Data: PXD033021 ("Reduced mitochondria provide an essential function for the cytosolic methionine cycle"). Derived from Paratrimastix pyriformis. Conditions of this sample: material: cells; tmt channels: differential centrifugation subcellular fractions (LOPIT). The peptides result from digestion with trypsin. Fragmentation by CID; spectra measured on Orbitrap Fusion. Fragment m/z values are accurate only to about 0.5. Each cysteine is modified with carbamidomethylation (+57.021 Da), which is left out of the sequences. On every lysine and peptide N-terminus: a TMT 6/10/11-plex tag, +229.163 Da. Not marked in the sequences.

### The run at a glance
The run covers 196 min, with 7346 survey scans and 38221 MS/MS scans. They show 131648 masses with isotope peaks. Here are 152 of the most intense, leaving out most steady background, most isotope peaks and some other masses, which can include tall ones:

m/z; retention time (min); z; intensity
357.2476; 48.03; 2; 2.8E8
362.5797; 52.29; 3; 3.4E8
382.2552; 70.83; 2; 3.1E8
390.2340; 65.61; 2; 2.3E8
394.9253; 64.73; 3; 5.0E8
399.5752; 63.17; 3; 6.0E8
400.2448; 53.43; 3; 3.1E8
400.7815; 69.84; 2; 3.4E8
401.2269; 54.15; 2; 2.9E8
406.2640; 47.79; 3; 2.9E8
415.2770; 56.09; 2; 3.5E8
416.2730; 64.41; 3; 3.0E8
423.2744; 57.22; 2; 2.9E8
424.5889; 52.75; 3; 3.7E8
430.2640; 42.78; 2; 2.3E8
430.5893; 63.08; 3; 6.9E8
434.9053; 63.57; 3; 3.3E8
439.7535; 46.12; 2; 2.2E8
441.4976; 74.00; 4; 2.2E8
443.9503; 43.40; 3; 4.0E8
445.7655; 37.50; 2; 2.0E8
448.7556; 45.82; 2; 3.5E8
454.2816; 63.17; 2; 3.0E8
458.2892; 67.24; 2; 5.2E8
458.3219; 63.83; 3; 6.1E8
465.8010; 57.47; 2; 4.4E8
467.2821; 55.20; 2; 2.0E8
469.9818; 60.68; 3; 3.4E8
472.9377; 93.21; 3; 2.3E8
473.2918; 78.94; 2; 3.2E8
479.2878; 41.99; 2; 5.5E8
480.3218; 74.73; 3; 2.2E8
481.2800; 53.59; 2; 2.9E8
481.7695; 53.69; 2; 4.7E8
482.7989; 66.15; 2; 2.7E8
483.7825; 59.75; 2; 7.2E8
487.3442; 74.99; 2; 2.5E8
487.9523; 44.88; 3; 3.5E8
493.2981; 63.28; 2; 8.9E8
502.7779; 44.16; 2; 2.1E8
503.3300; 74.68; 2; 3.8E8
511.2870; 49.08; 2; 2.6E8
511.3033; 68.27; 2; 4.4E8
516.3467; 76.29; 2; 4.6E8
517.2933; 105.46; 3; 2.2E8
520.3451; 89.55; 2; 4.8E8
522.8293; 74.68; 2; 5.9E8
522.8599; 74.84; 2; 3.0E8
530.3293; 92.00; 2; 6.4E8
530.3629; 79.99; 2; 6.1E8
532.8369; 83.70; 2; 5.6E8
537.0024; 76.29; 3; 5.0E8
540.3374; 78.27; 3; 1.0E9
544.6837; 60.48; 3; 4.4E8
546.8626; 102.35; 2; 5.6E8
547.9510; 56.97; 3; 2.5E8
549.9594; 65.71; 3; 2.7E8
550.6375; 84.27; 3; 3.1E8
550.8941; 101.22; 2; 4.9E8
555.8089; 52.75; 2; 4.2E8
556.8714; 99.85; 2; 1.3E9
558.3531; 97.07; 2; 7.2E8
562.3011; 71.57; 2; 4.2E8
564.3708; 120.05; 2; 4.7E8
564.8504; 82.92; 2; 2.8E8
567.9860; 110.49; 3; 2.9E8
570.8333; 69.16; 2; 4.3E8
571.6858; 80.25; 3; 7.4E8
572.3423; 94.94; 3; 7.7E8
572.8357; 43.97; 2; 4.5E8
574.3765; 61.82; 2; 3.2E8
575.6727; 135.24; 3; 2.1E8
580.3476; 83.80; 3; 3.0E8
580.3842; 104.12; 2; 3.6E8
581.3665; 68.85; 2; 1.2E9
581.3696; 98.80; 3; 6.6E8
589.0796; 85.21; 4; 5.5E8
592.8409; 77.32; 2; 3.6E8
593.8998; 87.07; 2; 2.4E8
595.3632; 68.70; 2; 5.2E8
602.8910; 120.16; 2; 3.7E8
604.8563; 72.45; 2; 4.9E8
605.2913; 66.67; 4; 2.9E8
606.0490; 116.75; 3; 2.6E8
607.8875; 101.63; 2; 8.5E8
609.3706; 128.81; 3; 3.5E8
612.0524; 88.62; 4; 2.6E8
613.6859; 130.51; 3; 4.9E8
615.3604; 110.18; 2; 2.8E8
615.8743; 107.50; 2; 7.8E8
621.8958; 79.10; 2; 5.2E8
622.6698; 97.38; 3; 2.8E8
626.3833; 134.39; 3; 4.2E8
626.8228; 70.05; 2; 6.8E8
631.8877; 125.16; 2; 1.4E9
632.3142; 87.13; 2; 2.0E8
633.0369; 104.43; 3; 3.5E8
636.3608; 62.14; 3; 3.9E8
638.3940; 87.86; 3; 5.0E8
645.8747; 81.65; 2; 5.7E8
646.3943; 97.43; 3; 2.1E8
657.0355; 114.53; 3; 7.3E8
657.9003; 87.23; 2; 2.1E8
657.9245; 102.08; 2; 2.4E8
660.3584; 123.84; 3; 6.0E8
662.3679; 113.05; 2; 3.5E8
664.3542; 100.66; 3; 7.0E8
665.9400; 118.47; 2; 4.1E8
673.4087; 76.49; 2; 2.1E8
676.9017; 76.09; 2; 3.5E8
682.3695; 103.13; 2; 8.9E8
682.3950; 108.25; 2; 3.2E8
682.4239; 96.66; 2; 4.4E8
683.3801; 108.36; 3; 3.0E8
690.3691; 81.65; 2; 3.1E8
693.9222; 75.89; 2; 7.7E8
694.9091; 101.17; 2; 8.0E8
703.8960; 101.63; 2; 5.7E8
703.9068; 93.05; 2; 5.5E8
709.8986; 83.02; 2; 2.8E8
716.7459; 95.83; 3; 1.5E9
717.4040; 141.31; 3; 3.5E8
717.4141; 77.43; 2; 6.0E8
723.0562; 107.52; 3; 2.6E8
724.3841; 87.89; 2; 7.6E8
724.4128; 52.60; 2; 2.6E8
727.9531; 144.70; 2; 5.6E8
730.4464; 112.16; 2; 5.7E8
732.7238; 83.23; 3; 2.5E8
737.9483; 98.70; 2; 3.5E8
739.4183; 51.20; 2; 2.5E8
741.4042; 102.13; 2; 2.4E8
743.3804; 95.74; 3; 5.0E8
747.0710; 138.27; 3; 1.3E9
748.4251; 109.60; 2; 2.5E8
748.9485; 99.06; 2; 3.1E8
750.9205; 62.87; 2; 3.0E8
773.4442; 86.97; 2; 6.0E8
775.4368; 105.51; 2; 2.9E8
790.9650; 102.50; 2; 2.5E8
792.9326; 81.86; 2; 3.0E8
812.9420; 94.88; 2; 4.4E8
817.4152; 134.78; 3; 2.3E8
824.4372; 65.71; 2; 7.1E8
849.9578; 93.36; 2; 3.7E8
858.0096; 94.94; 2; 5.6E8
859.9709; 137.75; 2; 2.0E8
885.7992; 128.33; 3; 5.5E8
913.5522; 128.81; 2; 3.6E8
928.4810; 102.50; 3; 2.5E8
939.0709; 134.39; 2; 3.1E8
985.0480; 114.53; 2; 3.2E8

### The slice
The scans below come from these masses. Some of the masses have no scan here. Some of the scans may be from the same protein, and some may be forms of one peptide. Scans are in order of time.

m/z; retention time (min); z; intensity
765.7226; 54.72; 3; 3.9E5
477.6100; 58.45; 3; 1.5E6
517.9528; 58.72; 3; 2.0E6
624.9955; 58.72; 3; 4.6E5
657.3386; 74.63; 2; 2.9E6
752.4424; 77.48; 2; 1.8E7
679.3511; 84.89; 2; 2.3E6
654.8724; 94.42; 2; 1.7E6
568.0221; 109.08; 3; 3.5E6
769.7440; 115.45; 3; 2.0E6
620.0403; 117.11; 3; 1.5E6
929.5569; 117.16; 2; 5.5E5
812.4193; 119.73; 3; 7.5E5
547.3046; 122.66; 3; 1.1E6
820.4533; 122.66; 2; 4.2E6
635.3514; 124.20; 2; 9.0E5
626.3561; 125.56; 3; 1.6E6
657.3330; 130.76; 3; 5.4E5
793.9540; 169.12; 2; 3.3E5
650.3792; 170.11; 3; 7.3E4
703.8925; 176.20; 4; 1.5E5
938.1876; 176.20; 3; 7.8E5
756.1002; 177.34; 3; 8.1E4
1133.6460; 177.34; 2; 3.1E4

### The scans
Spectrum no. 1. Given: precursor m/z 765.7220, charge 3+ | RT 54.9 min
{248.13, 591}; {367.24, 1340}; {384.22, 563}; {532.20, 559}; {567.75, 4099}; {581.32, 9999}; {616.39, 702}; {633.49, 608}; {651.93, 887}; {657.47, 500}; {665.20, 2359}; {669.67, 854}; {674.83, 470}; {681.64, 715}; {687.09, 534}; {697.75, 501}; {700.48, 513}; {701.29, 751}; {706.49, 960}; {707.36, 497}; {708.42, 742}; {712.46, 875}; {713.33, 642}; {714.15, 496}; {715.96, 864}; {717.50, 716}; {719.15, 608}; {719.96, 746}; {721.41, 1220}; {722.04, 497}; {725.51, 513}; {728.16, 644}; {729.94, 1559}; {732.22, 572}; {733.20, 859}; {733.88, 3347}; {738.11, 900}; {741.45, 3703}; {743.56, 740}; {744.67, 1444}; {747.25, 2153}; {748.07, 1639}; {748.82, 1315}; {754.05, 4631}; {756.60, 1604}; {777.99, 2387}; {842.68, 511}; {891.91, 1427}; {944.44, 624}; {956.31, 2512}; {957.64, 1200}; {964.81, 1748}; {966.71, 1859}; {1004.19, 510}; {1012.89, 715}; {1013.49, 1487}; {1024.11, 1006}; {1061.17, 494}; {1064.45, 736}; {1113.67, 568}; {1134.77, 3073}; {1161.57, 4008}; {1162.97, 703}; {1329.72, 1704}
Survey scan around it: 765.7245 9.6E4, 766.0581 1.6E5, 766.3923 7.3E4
Interpretation: QPAGSAPQPAPPTSASGSASGSR, probability 90%
Source protein: non-specific serine/threonine protein kinase (PAPYR_9406, A0ABQ8UE45)
Annotation:
581.32,y13++
1161.57,y13+
741.45,b6+
1134.77,b10+
777.99,y17++
665.20,b12++ or y15++
966.71,b8+
1329.72,y15+
706.49,b13-H2O++
708.42,y8+
1064.45,y12+
616.39,b11++
1061.17,b22++

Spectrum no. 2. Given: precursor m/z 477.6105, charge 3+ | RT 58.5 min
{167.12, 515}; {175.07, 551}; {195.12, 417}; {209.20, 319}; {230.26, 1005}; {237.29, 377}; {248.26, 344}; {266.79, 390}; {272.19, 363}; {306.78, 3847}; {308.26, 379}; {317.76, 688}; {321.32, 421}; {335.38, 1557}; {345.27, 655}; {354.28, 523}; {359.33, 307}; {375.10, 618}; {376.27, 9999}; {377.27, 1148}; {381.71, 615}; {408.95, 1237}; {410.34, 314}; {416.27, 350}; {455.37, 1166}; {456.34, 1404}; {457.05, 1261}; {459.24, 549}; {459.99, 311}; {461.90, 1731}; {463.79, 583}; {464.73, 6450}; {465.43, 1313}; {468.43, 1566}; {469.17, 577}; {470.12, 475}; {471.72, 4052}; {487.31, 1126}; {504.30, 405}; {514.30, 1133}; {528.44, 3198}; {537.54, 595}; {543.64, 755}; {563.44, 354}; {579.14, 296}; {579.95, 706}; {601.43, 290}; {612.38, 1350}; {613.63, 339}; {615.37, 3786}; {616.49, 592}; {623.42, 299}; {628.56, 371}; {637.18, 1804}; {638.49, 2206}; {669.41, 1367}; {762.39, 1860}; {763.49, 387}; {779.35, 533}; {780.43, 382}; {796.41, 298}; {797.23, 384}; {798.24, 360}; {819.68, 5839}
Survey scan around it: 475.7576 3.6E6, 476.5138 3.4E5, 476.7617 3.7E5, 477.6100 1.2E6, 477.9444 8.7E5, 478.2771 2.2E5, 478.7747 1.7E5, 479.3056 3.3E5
Interpretation: DAAQFGHVK, probability 99%
Source protein: RNA helicase (PAPYR_7785, A0ABQ8UFG0)
Annotation:
376.27,y1+
471.72,p-H2O+++
306.78,y3++
615.37,b4+
528.44,b8++
762.39,b5+
335.38,y4++
669.41,y4+
612.38,y3+
408.95,y5++
377.27,y1+ M+1
487.31,b3+
345.27,b1+
381.71,b5++
616.49,b4+ M+1
459.24,a3+
763.49,b5+ M+1
416.27,b2+

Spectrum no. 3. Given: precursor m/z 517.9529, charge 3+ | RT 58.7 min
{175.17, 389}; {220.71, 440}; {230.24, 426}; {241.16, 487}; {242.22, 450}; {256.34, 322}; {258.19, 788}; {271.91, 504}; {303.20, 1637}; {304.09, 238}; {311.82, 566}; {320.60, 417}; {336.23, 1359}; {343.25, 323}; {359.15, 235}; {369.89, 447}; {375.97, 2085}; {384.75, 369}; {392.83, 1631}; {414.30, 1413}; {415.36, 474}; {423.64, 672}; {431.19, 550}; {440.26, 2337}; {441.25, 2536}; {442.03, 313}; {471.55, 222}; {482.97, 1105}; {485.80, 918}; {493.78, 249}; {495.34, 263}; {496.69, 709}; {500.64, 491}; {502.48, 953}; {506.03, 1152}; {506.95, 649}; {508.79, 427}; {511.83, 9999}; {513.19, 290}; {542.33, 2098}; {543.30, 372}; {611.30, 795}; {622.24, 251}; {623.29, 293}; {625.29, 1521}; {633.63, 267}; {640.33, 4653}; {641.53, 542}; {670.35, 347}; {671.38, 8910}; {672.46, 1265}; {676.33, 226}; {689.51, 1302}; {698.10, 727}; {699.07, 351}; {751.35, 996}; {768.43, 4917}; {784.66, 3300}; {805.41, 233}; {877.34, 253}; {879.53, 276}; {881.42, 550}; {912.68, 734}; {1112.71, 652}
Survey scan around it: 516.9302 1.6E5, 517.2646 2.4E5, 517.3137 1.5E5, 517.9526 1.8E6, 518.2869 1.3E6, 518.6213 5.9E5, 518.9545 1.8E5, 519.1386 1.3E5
Interpretation: LAQELQEAHQR, probability 99%
Source protein: RNA helicase (PAPYR_7785, A0ABQ8UFG0)
Annotation:
511.83,p-H2O+++
671.38,b4+
768.43,y6+
640.33,y5+
784.66,b5+
441.25,y7++
440.26,y3+
542.33,b3+
303.20,y2+
392.83,b5++
625.29,b9++
414.30,b2+
336.23,b4++
689.51,b10++
672.46,b4+ M+1
506.03,y8++
751.35,y6-NH3+
912.68,b6+
1112.71,b8+
881.42,y7+
415.36,b2+ M+1
220.71,y3++
320.60,y5++
175.17,y1+
543.30,b3+ M+1
384.75,y6++
343.25,b1+
623.29,y5-NH3+

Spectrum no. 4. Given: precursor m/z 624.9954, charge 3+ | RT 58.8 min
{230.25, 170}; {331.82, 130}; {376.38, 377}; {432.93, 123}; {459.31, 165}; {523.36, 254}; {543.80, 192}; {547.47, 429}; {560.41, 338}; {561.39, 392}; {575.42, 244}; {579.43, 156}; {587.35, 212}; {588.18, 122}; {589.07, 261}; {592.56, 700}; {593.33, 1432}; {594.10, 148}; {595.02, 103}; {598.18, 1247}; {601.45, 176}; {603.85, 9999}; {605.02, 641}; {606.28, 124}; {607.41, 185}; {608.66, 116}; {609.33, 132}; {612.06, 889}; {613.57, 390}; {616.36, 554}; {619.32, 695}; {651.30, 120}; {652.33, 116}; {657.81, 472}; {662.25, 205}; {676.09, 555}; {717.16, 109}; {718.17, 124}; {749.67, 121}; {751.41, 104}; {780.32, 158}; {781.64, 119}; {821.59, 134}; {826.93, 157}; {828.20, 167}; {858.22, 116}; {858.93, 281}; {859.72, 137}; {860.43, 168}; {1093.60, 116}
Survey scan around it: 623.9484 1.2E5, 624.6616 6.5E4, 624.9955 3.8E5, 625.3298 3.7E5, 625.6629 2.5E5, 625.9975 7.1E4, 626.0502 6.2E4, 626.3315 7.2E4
Interpretation: RFEAMTQEQM(ox)K, probability 99%
Source protein: Dynein heavy chain, cytoplasmic (PAPYR_1884, A0ABQ8UVI2)
Annotation:
598.18,y8-NH3++
612.06,b8++
619.32,p-H2O+++
676.09,b9++
547.47,b7++
376.38,y1+
523.36,y2+

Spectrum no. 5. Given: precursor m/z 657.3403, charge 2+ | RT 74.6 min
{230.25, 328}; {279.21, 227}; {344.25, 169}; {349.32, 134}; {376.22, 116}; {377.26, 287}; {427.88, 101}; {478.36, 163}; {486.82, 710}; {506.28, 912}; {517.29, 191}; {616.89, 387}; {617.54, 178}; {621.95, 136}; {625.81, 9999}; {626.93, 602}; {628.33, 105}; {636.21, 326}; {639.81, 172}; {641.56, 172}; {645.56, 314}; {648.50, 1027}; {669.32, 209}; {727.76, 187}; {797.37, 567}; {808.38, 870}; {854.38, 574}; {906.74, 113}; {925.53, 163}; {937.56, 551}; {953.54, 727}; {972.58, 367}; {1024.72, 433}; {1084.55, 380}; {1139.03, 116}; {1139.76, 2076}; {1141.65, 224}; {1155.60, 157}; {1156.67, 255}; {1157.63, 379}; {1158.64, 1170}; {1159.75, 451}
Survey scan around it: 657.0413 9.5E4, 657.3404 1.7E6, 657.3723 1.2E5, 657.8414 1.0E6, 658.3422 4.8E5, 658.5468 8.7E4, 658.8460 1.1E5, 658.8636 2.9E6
Interpretation: FEYQGVADR, probability 99%
Source protein: Dynein heavy chain, cytoplasmic (PAPYR_1884, A0ABQ8UVI2)
Annotation:
1139.76,b8+
648.50,p-H2O++
506.28,b2+
808.38,y7+
953.54,b6+
854.38,b5+
797.37,b4+
937.56,y8+
1024.72,b7+
645.56,y6+
377.26,b1+
669.32,b3+

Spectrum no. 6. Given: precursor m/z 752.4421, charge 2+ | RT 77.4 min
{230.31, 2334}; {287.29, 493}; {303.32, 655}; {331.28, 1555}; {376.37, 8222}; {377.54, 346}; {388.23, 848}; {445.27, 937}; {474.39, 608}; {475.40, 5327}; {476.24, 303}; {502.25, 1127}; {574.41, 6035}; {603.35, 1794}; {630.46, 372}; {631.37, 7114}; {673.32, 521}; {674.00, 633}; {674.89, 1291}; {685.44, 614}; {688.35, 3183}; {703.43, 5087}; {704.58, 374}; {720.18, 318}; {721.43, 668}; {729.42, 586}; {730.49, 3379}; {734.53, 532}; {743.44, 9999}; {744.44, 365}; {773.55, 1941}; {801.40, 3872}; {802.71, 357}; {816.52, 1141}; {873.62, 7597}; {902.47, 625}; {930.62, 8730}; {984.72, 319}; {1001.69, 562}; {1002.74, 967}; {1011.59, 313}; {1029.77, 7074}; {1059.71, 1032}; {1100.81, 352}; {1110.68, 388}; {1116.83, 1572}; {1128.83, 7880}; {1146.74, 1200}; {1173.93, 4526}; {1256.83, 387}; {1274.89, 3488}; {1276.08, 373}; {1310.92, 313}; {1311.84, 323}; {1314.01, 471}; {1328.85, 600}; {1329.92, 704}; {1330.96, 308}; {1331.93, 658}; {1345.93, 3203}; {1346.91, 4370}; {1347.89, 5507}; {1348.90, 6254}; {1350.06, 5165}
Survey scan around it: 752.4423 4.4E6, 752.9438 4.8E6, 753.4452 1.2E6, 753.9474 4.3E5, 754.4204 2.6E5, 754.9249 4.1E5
Interpretation: TGGGEGIEVVK, probability 99%
Source protein: Dynein heavy chain, cytoplasmic (PAPYR_1884, A0ABQ8UVI2)
Annotation:
743.44,p-H2O++
930.62,b8+
376.37,y1+
1128.83,b10+
873.62,y6+
631.37,b5+
1029.77,b9+
574.41,y3+
475.40,y2+
703.43,y4+
1173.93,y10+
801.40,b7+
688.35,b6+
773.55,a7+
603.35,a5+
1116.83,y9+
331.28,b1+
816.52,y5+
502.25,b4+
1059.71,y8+
1002.74,y7+
445.27,b3+
388.23,b2+
303.32,a1+
902.47,a8+
685.44,y4-H2O+
474.39,a4+
1001.69,a9+
1110.68,b10-H2O+
704.58,y4+ M+1
377.54,y1+ M+1
984.72,y7-H2O+
1011.59,b9-H2O+
476.24,y2+ M+1

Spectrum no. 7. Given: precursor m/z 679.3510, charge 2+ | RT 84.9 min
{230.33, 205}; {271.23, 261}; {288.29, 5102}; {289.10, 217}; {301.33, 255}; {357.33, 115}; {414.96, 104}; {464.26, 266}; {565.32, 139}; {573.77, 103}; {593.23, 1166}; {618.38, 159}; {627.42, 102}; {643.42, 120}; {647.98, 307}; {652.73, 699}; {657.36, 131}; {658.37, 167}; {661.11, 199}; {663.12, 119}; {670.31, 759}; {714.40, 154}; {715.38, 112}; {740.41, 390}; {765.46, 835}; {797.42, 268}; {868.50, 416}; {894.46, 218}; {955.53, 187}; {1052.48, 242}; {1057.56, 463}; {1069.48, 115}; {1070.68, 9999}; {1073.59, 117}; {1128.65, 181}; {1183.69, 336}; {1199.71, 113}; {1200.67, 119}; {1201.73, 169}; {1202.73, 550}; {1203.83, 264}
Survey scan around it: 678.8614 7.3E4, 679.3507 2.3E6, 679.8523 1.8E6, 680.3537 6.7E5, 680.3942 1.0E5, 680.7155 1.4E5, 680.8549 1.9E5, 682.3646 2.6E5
Interpretation: AYEFGASDLR, probability 99%
Source protein: Dynein heavy chain, cytoplasmic (PAPYR_1884, A0ABQ8UVI2)
Annotation:
1070.68,b8+
288.29,y2+
593.23,b3+
765.46,y7+
670.31,p-H2O++
1057.56,y9+
868.50,b6+
740.41,b4+
1183.69,b9+
797.42,b5+
464.26,b2+
271.23,y2-NH3+
301.33,b1+
1052.48,b8-H2O+
894.46,y8+
955.53,b7+

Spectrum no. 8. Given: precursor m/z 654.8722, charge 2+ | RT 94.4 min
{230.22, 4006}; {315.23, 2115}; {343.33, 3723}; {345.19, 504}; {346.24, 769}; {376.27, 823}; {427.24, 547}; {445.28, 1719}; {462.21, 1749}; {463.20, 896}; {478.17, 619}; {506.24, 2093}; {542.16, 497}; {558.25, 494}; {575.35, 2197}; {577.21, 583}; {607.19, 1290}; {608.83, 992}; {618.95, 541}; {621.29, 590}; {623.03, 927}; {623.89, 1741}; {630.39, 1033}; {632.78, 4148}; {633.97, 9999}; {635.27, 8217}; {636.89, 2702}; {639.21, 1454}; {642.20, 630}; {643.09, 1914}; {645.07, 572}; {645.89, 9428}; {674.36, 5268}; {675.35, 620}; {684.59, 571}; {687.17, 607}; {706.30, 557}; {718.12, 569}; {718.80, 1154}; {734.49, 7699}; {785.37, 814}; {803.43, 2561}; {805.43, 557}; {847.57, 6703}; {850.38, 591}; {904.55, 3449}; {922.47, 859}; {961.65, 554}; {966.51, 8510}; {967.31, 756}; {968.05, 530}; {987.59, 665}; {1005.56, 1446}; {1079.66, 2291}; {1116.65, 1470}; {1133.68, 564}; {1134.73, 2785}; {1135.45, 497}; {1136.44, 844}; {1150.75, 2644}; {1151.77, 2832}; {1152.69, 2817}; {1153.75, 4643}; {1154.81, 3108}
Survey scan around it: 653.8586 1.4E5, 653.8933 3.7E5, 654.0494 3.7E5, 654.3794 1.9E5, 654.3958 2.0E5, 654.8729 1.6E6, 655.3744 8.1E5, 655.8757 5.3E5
Interpretation: LYEVIGTER, probability 99%
Source protein: non-specific serine/threonine protein kinase (PAPYR_9406, A0ABQ8UE45)
Annotation:
645.89,p-H2O++
966.51,y8+
635.27,b3+
734.49,b4+
847.57,b5+
674.36,y6+
343.33,b1+
904.55,b6+
1134.73,b8+
803.43,y7+
575.35,y5+
315.23,a1+
506.24,b2+
462.21,y4+
445.28,y4-NH3+
1116.65,b8-H2O+
1005.56,b7+
785.37,y7-H2O+
967.31,y8+ M+1
987.59,b7-H2O+
675.35,y6+ M+1
558.25,y5-NH3+

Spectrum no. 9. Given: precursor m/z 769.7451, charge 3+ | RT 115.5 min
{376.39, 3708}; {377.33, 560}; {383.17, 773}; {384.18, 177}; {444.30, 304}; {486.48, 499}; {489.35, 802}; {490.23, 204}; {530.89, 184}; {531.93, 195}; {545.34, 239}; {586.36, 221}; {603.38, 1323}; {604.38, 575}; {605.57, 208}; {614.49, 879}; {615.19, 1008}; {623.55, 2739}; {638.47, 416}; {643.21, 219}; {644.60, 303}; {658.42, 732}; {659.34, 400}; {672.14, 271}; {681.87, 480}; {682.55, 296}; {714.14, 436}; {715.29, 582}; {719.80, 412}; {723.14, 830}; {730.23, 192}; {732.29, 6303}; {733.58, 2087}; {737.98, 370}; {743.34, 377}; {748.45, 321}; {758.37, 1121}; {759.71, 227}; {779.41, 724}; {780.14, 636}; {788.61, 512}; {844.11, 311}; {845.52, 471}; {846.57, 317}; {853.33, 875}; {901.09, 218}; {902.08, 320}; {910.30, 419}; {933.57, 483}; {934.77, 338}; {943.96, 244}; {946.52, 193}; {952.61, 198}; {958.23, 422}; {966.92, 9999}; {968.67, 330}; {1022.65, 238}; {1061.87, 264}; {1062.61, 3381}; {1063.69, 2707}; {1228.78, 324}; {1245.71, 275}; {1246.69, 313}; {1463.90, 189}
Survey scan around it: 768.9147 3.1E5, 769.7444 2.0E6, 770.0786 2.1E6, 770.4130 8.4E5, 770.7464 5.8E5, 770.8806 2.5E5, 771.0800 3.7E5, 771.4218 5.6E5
Interpretation: TLTIDCEPSDTIENIK, probability 99%
Source protein: Ubiquitin family (PAPYR_998, A0ABQ8UTB2)
Annotation:
966.92,b15++
732.29,y4+
376.39,y1+
1062.61,b7+
623.55,y9++
1063.69,b7+ M+1
603.38,y3+
614.49,y9-H2O++
853.33,b13++
723.14,b11-H2O++
489.35,y2+
658.42,b4+
604.38,y3+ M+1
377.33,y1+ M+1
788.61,b12++
933.57,b6+
845.52,y5+
659.34,b4+ M+1
846.57,y5+ M+1
1246.69,b9+
444.30,b2+
1245.71,y9+
545.34,b3+
586.36,y3-NH3+
490.23,y2+ M+1
946.52,y6+

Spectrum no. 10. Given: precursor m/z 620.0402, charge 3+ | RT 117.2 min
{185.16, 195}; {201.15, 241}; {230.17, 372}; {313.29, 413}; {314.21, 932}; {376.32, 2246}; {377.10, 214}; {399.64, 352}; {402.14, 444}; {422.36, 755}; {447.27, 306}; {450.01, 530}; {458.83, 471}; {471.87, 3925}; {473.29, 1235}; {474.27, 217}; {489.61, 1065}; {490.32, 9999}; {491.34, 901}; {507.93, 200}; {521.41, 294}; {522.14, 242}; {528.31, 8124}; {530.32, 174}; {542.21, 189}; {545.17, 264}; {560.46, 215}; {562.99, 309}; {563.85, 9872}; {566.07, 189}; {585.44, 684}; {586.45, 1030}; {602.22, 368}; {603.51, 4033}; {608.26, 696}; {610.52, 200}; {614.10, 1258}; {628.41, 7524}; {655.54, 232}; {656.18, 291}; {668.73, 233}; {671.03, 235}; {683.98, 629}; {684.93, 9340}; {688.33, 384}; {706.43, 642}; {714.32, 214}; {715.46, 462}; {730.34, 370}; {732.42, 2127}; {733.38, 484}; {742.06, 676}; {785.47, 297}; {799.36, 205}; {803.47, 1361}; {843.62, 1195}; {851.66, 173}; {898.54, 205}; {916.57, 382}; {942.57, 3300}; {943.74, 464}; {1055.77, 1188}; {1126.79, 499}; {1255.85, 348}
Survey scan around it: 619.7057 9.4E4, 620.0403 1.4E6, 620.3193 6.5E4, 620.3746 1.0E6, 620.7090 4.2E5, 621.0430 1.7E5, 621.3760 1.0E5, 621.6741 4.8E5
Interpretation: VAQSDLVLAEINK, probability 99%
Source protein: Dynein heavy chain, cytoplasmic (PAPYR_1884, A0ABQ8UVI2)
Annotation:
490.32,y2+
563.85,b9++
684.93,b11++
528.31,b3+ or b8++
628.41,b10++
603.51,y3+
471.87,b7++
942.57,b7+
376.32,y1+
732.42,y4+
803.47,y5+
473.29,y2-NH3+
843.62,b6+
1055.77,b8+
586.45,y3-NH3+
491.34,y2+ M+1
422.36,b6++
585.44,y3-H2O+
742.06,b12++
1126.79,b9+
733.38,y4+ M+1
458.83,y6++
943.74,b7+ M+1
715.46,y4-NH3+
916.57,y6+
730.34,b5+
1255.85,b10+
785.47,y5-H2O+
474.27,y2-NH3+ M+1
898.54,y6-H2O+

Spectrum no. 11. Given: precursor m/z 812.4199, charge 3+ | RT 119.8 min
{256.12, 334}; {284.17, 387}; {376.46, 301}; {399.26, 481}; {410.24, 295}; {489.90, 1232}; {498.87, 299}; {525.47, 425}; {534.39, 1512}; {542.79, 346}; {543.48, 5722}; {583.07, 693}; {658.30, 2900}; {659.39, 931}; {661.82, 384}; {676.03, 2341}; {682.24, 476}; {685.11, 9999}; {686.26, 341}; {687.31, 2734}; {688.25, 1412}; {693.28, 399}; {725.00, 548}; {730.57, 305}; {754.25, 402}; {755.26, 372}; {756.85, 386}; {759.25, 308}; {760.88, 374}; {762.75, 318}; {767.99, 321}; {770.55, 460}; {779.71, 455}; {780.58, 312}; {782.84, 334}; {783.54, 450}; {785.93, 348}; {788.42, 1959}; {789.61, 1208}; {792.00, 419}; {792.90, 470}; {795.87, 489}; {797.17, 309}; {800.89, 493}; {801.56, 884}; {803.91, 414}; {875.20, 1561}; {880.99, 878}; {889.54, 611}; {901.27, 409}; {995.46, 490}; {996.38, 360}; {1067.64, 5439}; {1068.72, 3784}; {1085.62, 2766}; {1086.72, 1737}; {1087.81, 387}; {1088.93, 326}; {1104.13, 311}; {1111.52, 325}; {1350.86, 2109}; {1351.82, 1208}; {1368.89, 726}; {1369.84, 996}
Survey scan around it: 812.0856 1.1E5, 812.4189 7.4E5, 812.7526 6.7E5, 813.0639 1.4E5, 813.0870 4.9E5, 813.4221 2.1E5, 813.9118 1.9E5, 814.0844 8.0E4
Interpretation: EAIDPPSGAPWPSLTPEQTGR, probability 99%
Source protein: Dynein heavy chain, cytoplasmic (PAPYR_1884, A0ABQ8UVI2)
Annotation:
685.11,y12++
543.48,b3+ or y10++
1067.64,b9+
1068.72,b9+ M+1
658.30,b4+
1085.62,y10+
687.31,y6+
676.03,b11++ or y12-H2O++
1350.86,b11+
788.42,y7+
1086.72,y10+ M+1
875.20,b15++
534.39,y10-H2O++ or b9++
688.25,y6+ M+1
789.61,y7+ M+1
1351.82,b11+ M+1
659.39,b4+ M+1
1368.89,y12+
583.07,b10++
889.54,y17++
525.47,b3-H2O+
767.99,b13++

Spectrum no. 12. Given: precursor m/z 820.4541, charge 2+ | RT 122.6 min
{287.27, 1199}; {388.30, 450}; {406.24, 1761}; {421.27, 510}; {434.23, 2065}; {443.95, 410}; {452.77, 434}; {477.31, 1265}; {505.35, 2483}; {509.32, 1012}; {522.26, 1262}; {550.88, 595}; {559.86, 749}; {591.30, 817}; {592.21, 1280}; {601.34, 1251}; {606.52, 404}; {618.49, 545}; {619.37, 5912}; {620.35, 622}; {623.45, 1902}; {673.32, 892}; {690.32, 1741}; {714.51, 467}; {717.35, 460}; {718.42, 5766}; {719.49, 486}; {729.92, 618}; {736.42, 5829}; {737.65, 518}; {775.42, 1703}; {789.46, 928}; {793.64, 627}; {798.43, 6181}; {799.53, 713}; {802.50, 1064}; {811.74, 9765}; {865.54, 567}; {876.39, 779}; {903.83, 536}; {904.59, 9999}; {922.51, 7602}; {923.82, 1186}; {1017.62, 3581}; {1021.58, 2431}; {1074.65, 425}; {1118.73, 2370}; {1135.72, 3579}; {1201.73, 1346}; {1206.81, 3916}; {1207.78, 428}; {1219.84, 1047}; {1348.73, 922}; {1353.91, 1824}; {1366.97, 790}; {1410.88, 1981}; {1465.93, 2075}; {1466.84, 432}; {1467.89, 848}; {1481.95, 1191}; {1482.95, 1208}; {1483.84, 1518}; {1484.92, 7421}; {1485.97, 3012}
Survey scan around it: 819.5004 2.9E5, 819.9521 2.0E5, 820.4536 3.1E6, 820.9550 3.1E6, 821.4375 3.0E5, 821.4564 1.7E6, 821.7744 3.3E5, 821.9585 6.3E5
Interpretation: GFANVGEITTFVR, probability 99%
Source protein: DNA-directed RNA polymerase III subunit RPC6 (PAPYR_2943, A0ABQ8UQY9)
Annotation:
904.59,b7+
811.74,p-H2O++
922.51,y8+
619.37,b4+
736.42,y6+
718.42,b5+
1206.81,y11+
1017.62,b8+
1135.72,y10+
505.35,b3+
1021.58,y9+
1118.73,b9+
1465.93,b12+
434.23,b2+
623.45,y5+
1353.91,y12+
406.24,a2+
690.32,a5+
775.42,b6+
1201.73,b10-H2O+
477.31,a3+
522.26,y4+
601.34,b4-H2O+
287.27,b1+
1219.84,b10+
1348.73,b11-H2O+
591.30,a4+
1366.97,b11+
620.35,b4+ M+1
865.54,y7+
421.27,y3+
1466.84,b12+ M+1
1207.78,y11+ M+1
606.52,y5-NH3+

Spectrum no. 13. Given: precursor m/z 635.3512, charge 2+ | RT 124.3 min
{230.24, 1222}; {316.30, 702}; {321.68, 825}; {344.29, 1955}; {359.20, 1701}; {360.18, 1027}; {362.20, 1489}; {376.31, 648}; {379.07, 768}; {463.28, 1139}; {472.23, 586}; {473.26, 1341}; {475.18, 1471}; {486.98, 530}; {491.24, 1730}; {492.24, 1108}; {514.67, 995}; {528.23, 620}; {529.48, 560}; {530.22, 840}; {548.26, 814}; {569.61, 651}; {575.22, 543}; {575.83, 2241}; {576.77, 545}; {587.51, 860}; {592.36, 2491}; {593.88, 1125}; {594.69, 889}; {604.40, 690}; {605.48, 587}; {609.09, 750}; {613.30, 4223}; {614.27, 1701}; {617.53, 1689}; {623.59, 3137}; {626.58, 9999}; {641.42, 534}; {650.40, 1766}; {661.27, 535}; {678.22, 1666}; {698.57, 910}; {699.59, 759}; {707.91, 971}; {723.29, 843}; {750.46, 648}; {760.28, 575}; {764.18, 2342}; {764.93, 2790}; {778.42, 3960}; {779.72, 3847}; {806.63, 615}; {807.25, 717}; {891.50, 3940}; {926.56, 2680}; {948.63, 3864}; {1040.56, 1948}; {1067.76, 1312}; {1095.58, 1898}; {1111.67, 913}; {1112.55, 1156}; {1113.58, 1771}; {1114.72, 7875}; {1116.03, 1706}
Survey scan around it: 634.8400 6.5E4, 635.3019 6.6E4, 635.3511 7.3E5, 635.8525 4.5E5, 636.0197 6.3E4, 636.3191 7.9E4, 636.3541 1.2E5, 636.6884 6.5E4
Interpretation: NFTWLGFR, probability 99%
Source protein: Dynein heavy chain, cytoplasmic (PAPYR_1884, A0ABQ8UVI2)
Annotation:
626.58,p-H2O++
778.42,b4+
891.50,b5+
948.63,b6+
779.72,y6+
926.56,y7+
592.36,b3+
344.29,b1+
1095.58,b7+
491.24,b2+
678.22,y5+
362.20,y3-NH3+
473.26,b2-H2O+
463.28,a2+
379.07,y3+
316.30,a1+
750.46,a4+
760.28,b4-H2O+
575.22,b3-NH3+
661.27,y5-NH3+

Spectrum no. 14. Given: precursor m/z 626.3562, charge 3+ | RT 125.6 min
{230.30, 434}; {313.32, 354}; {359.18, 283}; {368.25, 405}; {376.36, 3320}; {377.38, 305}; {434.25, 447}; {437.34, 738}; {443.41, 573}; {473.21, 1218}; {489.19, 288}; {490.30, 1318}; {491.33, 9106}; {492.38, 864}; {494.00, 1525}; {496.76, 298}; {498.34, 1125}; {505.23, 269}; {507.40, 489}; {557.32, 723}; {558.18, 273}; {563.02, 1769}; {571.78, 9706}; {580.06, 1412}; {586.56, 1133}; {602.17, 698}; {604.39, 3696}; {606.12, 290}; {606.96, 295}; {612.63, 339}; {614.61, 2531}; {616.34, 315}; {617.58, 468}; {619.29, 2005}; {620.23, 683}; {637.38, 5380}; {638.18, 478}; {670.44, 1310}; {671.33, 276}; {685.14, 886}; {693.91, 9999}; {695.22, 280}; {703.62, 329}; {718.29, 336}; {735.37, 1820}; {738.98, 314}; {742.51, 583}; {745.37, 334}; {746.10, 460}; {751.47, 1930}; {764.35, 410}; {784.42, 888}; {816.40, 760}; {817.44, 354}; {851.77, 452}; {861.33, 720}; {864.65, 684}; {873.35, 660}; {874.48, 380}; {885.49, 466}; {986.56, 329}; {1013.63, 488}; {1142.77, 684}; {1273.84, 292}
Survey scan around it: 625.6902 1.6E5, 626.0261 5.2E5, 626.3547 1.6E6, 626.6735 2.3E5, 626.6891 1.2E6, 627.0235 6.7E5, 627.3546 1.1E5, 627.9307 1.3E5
Interpretation: LDVINTQEMLDK, probability 99%
Source protein: RNA helicase (PAPYR_7785, A0ABQ8UFG0)
Annotation:
693.91,b10++
571.78,b8++
491.33,y2+
637.38,b9++
604.39,y3+
376.36,y1+
751.47,b11++
735.37,y4+
563.02,b8-H2O++
670.44,b4+
473.21,y2-H2O+
498.34,b7-H2O++
784.42,b5+
685.14,b10-H2O++
492.38,y2+ M+1
557.32,b3+
1142.77,b8+
742.51,b11-H2O++
443.41,b6++
507.40,b7++
1013.63,b7+
885.49,b6+
434.25,b6-H2O++
368.25,y4++
377.38,y1+ M+1
496.76,y6++
671.33,b4+ M+1
558.18,b3+ M+1

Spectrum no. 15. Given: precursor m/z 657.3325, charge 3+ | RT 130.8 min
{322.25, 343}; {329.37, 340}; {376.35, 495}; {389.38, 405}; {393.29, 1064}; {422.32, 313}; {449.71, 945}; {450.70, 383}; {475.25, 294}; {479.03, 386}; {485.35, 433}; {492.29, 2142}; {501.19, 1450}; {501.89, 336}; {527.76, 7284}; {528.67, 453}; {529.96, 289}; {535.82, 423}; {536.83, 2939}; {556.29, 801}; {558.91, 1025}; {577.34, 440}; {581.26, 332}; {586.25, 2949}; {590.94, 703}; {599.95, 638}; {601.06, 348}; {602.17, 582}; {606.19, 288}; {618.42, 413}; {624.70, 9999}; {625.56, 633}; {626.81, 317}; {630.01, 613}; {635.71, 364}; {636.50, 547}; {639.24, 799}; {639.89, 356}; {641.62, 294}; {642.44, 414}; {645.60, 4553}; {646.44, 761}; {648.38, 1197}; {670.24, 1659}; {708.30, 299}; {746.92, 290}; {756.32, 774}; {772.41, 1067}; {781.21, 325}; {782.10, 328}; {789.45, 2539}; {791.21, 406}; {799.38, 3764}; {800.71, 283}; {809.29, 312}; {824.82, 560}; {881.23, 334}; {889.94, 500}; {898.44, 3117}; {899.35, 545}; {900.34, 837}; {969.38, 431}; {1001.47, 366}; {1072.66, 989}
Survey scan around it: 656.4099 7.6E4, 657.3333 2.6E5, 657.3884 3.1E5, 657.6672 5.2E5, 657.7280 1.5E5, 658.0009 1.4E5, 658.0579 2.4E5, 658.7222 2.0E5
Interpretation: WWGLQTAVENYAM(ox)R, probability 99%
Source protein: Dynein heavy chain, cytoplasmic (PAPYR_1884, A0ABQ8UVI2)
Annotation:
527.76,b7-H2O++
799.38,y6+
898.44,y7+ or b13++
586.25,b8++
536.83,b7++
789.45,b11++
670.24,y5+
772.41,b4+
393.29,y3+
1072.66,b7+
449.71,y7++
900.34,b5+
556.29,y4+
599.95,y10++
485.35,y8++
969.38,y8+
535.82,y9++
1001.47,b6+
322.25,y2+

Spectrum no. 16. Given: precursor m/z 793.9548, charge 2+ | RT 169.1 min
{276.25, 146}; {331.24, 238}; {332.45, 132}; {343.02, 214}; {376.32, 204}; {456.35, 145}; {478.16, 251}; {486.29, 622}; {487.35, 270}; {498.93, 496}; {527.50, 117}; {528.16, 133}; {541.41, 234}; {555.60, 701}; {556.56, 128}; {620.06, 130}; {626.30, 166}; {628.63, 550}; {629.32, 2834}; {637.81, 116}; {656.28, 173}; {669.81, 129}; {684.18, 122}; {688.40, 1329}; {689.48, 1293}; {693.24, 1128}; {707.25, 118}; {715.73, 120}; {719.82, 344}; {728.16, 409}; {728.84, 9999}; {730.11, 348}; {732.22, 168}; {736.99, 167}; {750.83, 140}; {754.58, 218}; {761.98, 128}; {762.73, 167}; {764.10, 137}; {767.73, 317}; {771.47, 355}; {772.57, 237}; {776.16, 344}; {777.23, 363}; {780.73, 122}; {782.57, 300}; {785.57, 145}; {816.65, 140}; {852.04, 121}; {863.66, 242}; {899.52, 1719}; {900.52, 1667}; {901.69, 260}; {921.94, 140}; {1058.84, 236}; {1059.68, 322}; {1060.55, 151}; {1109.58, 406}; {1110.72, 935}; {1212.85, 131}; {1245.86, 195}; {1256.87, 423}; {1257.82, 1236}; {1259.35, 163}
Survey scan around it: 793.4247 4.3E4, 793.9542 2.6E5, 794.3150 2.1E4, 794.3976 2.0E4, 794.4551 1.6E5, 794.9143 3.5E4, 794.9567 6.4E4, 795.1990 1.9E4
Interpretation: LLAEDQPLFQAL, probability 90%
Source protein: Dynein heavy chain, cytoplasmic (PAPYR_1884, A0ABQ8UVI2)
Annotation:
899.52,b6+
688.40,y6+
1256.87,b9+
1109.58,b8+
771.47,b5+
478.16,y4+
331.24,y3+

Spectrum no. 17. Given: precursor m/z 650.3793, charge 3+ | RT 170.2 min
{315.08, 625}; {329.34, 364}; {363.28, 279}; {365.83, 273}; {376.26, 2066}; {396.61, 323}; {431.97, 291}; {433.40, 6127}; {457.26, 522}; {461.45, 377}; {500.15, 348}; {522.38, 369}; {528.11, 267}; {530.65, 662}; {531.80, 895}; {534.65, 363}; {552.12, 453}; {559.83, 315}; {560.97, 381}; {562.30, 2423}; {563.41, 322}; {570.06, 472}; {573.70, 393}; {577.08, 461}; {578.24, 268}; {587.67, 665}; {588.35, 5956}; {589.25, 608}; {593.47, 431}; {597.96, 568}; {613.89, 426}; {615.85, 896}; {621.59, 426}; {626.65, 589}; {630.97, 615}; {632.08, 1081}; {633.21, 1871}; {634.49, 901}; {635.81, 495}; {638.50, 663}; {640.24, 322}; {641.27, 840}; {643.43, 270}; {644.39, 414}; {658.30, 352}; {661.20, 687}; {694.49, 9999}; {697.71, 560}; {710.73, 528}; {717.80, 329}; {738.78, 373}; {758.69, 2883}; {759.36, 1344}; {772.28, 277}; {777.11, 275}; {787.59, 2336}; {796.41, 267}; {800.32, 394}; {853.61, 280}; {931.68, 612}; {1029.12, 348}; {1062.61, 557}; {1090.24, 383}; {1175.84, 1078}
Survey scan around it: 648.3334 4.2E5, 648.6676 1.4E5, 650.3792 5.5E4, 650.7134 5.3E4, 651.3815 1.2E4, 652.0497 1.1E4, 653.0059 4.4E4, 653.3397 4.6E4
Interpretation: LCLESVMLLVEGK, probability 99%
Source protein: Dynein heavy chain, cytoplasmic (PAPYR_1884, A0ABQ8UVI2)
Annotation:
694.49,b10++
433.40,y2+
588.35,b8++ or a3+
758.69,b11++
562.30,y3+
787.59,b12++
376.26,y1+
1175.84,b8+
531.80,b7++
931.68,b6+
1062.61,b7+
563.41,y3+ M+1
643.43,y4-H2O+

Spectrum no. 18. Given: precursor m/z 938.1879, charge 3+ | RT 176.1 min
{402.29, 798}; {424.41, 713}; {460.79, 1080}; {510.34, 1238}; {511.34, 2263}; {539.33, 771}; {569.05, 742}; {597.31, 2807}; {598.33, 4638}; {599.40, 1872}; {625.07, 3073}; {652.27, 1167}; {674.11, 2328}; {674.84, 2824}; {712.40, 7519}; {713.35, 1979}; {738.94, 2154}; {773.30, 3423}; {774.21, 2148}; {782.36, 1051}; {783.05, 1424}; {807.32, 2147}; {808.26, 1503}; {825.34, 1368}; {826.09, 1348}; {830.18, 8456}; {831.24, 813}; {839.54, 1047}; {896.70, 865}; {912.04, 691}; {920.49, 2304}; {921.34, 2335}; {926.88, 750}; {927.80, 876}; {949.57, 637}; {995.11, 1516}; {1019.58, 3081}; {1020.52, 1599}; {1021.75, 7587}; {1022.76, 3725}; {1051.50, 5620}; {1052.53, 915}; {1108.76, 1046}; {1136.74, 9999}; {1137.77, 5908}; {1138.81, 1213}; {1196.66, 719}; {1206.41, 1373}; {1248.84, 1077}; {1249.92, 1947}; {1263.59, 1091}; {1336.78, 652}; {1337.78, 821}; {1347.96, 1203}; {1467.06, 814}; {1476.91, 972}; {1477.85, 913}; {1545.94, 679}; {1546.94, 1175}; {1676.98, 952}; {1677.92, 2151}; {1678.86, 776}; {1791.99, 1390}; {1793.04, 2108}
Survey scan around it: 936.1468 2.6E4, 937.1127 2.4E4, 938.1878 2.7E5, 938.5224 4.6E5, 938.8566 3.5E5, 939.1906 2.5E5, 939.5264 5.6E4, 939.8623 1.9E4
Interpretation: FGYPLLVNDVESIDPVLNPVLNR, probability 99%
Source protein: Dynein heavy chain, cytoplasmic (PAPYR_1884, A0ABQ8UVI2)
Annotation:
1136.74,y10+
830.18,b13-H2O++
1021.75,y9+
712.40,y6+
1137.77,y10+ M+1
1051.50,b17++
598.33,y5+
1022.76,y9+ M+1
773.30,b12-H2O++
1019.58,b7+
625.07,y11++ or b9++
597.31,b3+
920.49,b6+
511.34,y9++
738.94,b11++
807.32,b5+
713.35,y6+ M+1
599.40,y5+ M+1
1020.52,b7+ M+1
783.05,y14++
1791.99,b14+
1206.41,b20++
825.34,y7+
510.34,b7++
460.79,b6++
782.36,b12++
1108.76,y20++
1476.91,b11+
1676.98,b13+
1477.85,b11+ M+1
896.70,b14++
402.29,y3+
569.05,y10++
1545.94,b12-H2O+
1336.78,y12+

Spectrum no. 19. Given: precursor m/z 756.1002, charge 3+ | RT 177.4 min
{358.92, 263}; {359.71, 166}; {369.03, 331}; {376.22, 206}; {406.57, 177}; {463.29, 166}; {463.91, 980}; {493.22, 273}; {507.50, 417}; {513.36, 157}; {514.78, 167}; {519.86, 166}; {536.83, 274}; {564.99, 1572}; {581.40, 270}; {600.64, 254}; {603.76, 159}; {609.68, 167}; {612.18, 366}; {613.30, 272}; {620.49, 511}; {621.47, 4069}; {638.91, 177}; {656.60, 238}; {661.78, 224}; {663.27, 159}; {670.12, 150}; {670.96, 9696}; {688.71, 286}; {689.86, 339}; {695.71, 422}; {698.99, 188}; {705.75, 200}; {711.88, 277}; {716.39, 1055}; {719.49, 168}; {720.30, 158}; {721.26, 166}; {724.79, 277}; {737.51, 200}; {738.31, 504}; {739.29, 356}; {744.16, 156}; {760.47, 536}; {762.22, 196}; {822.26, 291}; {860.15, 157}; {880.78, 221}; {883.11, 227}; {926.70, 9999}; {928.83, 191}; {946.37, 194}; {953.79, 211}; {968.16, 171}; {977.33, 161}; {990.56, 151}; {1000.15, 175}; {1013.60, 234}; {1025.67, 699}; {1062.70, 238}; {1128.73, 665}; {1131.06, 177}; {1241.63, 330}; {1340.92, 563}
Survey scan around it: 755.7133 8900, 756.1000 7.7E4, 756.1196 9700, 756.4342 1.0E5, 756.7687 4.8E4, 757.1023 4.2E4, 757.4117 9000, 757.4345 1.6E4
Interpretation: LGNVFPGVDLVPLPMEALR, probability 99%
Source protein: Dynein heavy chain, cytoplasmic (PAPYR_1884, A0ABQ8UVI2)
Annotation:
926.70,y8+
670.96,b11++
621.47,b10++
564.99,b9++
716.39,y6+
463.91,y8++
1025.67,y9+
1128.73,b9+
1340.92,b11+
760.47,b5+
1241.63,b10+
358.92,y6++
1013.60,b8+

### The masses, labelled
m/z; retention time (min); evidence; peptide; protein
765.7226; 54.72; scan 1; QPAGSAPQPAPPTSASGSASGSR; non-specific serine/threonine protein kinase (A0ABQ8UE45)
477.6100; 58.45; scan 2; DAAQFGHVK; RNA helicase (A0ABQ8UFG0)
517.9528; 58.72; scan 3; LAQELQEAHQR; RNA helicase (A0ABQ8UFG0)
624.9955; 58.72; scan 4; RFEAMTQEQM(ox)K; Dynein heavy chain, cytoplasmic (A0ABQ8UVI2)
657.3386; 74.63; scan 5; FEYQGVADR; Dynein heavy chain, cytoplasmic (A0ABQ8UVI2)
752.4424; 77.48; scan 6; TGGGEGIEVVK; Dynein heavy chain, cytoplasmic (A0ABQ8UVI2)
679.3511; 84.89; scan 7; AYEFGASDLR; Dynein heavy chain, cytoplasmic (A0ABQ8UVI2)
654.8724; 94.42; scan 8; LYEVIGTER; non-specific serine/threonine protein kinase (A0ABQ8UE45)
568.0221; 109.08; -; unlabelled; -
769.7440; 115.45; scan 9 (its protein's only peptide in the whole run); TLTIDCEPSDTIENIK; Ubiquitin family (A0ABQ8UTB2) (rests on one peptide)
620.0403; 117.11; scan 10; VAQSDLVLAEINK; Dynein heavy chain, cytoplasmic (A0ABQ8UVI2)
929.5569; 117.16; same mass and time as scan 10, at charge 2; VAQSDLVLAEINK; Dynein heavy chain, cytoplasmic (A0ABQ8UVI2)
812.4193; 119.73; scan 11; EAIDPPSGAPWPSLTPEQTGR; Dynein heavy chain, cytoplasmic (A0ABQ8UVI2)
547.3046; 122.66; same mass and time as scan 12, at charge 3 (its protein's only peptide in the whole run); GFANVGEITTFVR; DNA-directed RNA polymerase III subunit RPC6 (A0ABQ8UQY9) (rests on one peptide)
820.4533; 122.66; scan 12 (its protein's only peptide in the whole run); GFANVGEITTFVR; DNA-directed RNA polymerase III subunit RPC6 (A0ABQ8UQY9) (rests on one peptide)
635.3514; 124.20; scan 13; NFTWLGFR; Dynein heavy chain, cytoplasmic (A0ABQ8UVI2)
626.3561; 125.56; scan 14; LDVINTQEMLDK; RNA helicase (A0ABQ8UFG0)
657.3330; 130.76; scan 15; WWGLQTAVENYAM(ox)R; Dynein heavy chain, cytoplasmic (A0ABQ8UVI2)
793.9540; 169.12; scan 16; LLAEDQPLFQAL; Dynein heavy chain, cytoplasmic (A0ABQ8UVI2)
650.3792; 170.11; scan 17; LCLESVMLLVEGK; Dynein heavy chain, cytoplasmic (A0ABQ8UVI2)
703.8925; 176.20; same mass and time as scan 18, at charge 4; FGYPLLVNDVESIDPVLNPVLNR; Dynein heavy chain, cytoplasmic (A0ABQ8UVI2)
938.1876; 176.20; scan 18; FGYPLLVNDVESIDPVLNPVLNR; Dynein heavy chain, cytoplasmic (A0ABQ8UVI2)
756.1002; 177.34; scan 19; LGNVFPGVDLVPLPMEALR; Dynein heavy chain, cytoplasmic (A0ABQ8UVI2)
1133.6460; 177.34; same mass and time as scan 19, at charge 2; LGNVFPGVDLVPLPMEALR; Dynein heavy chain, cytoplasmic (A0ABQ8UVI2)

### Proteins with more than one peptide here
- Scans 1 and 8: 2 peptides of non-specific serine/threonine protein kinase (PAPYR_9406, A0ABQ8UE45). These scans cover residues 115-123 and 465-487 of its 554 residues.
- Scans 2, 3 and 14: 3 peptides of RNA helicase (PAPYR_7785, A0ABQ8UFG0). These scans cover residues 80-90, 413-421 and 1115-1126 of its 1278 residues.
- Scans 4, 5, 6, 7, 10, 11, 13, 15, 16, 17, 18 and 19: 12 peptides of Dynein heavy chain, cytoplasmic (PAPYR_1884, A0ABQ8UVI2). These scans cover residues 668-675, 1858-1866, 2129-2159, 3380-3392, 3651-3673, 3808-3820, 3964-3984, 4272-4281, 4843-4853, 5006-5019 and 5049-5059 of its 5169 residues.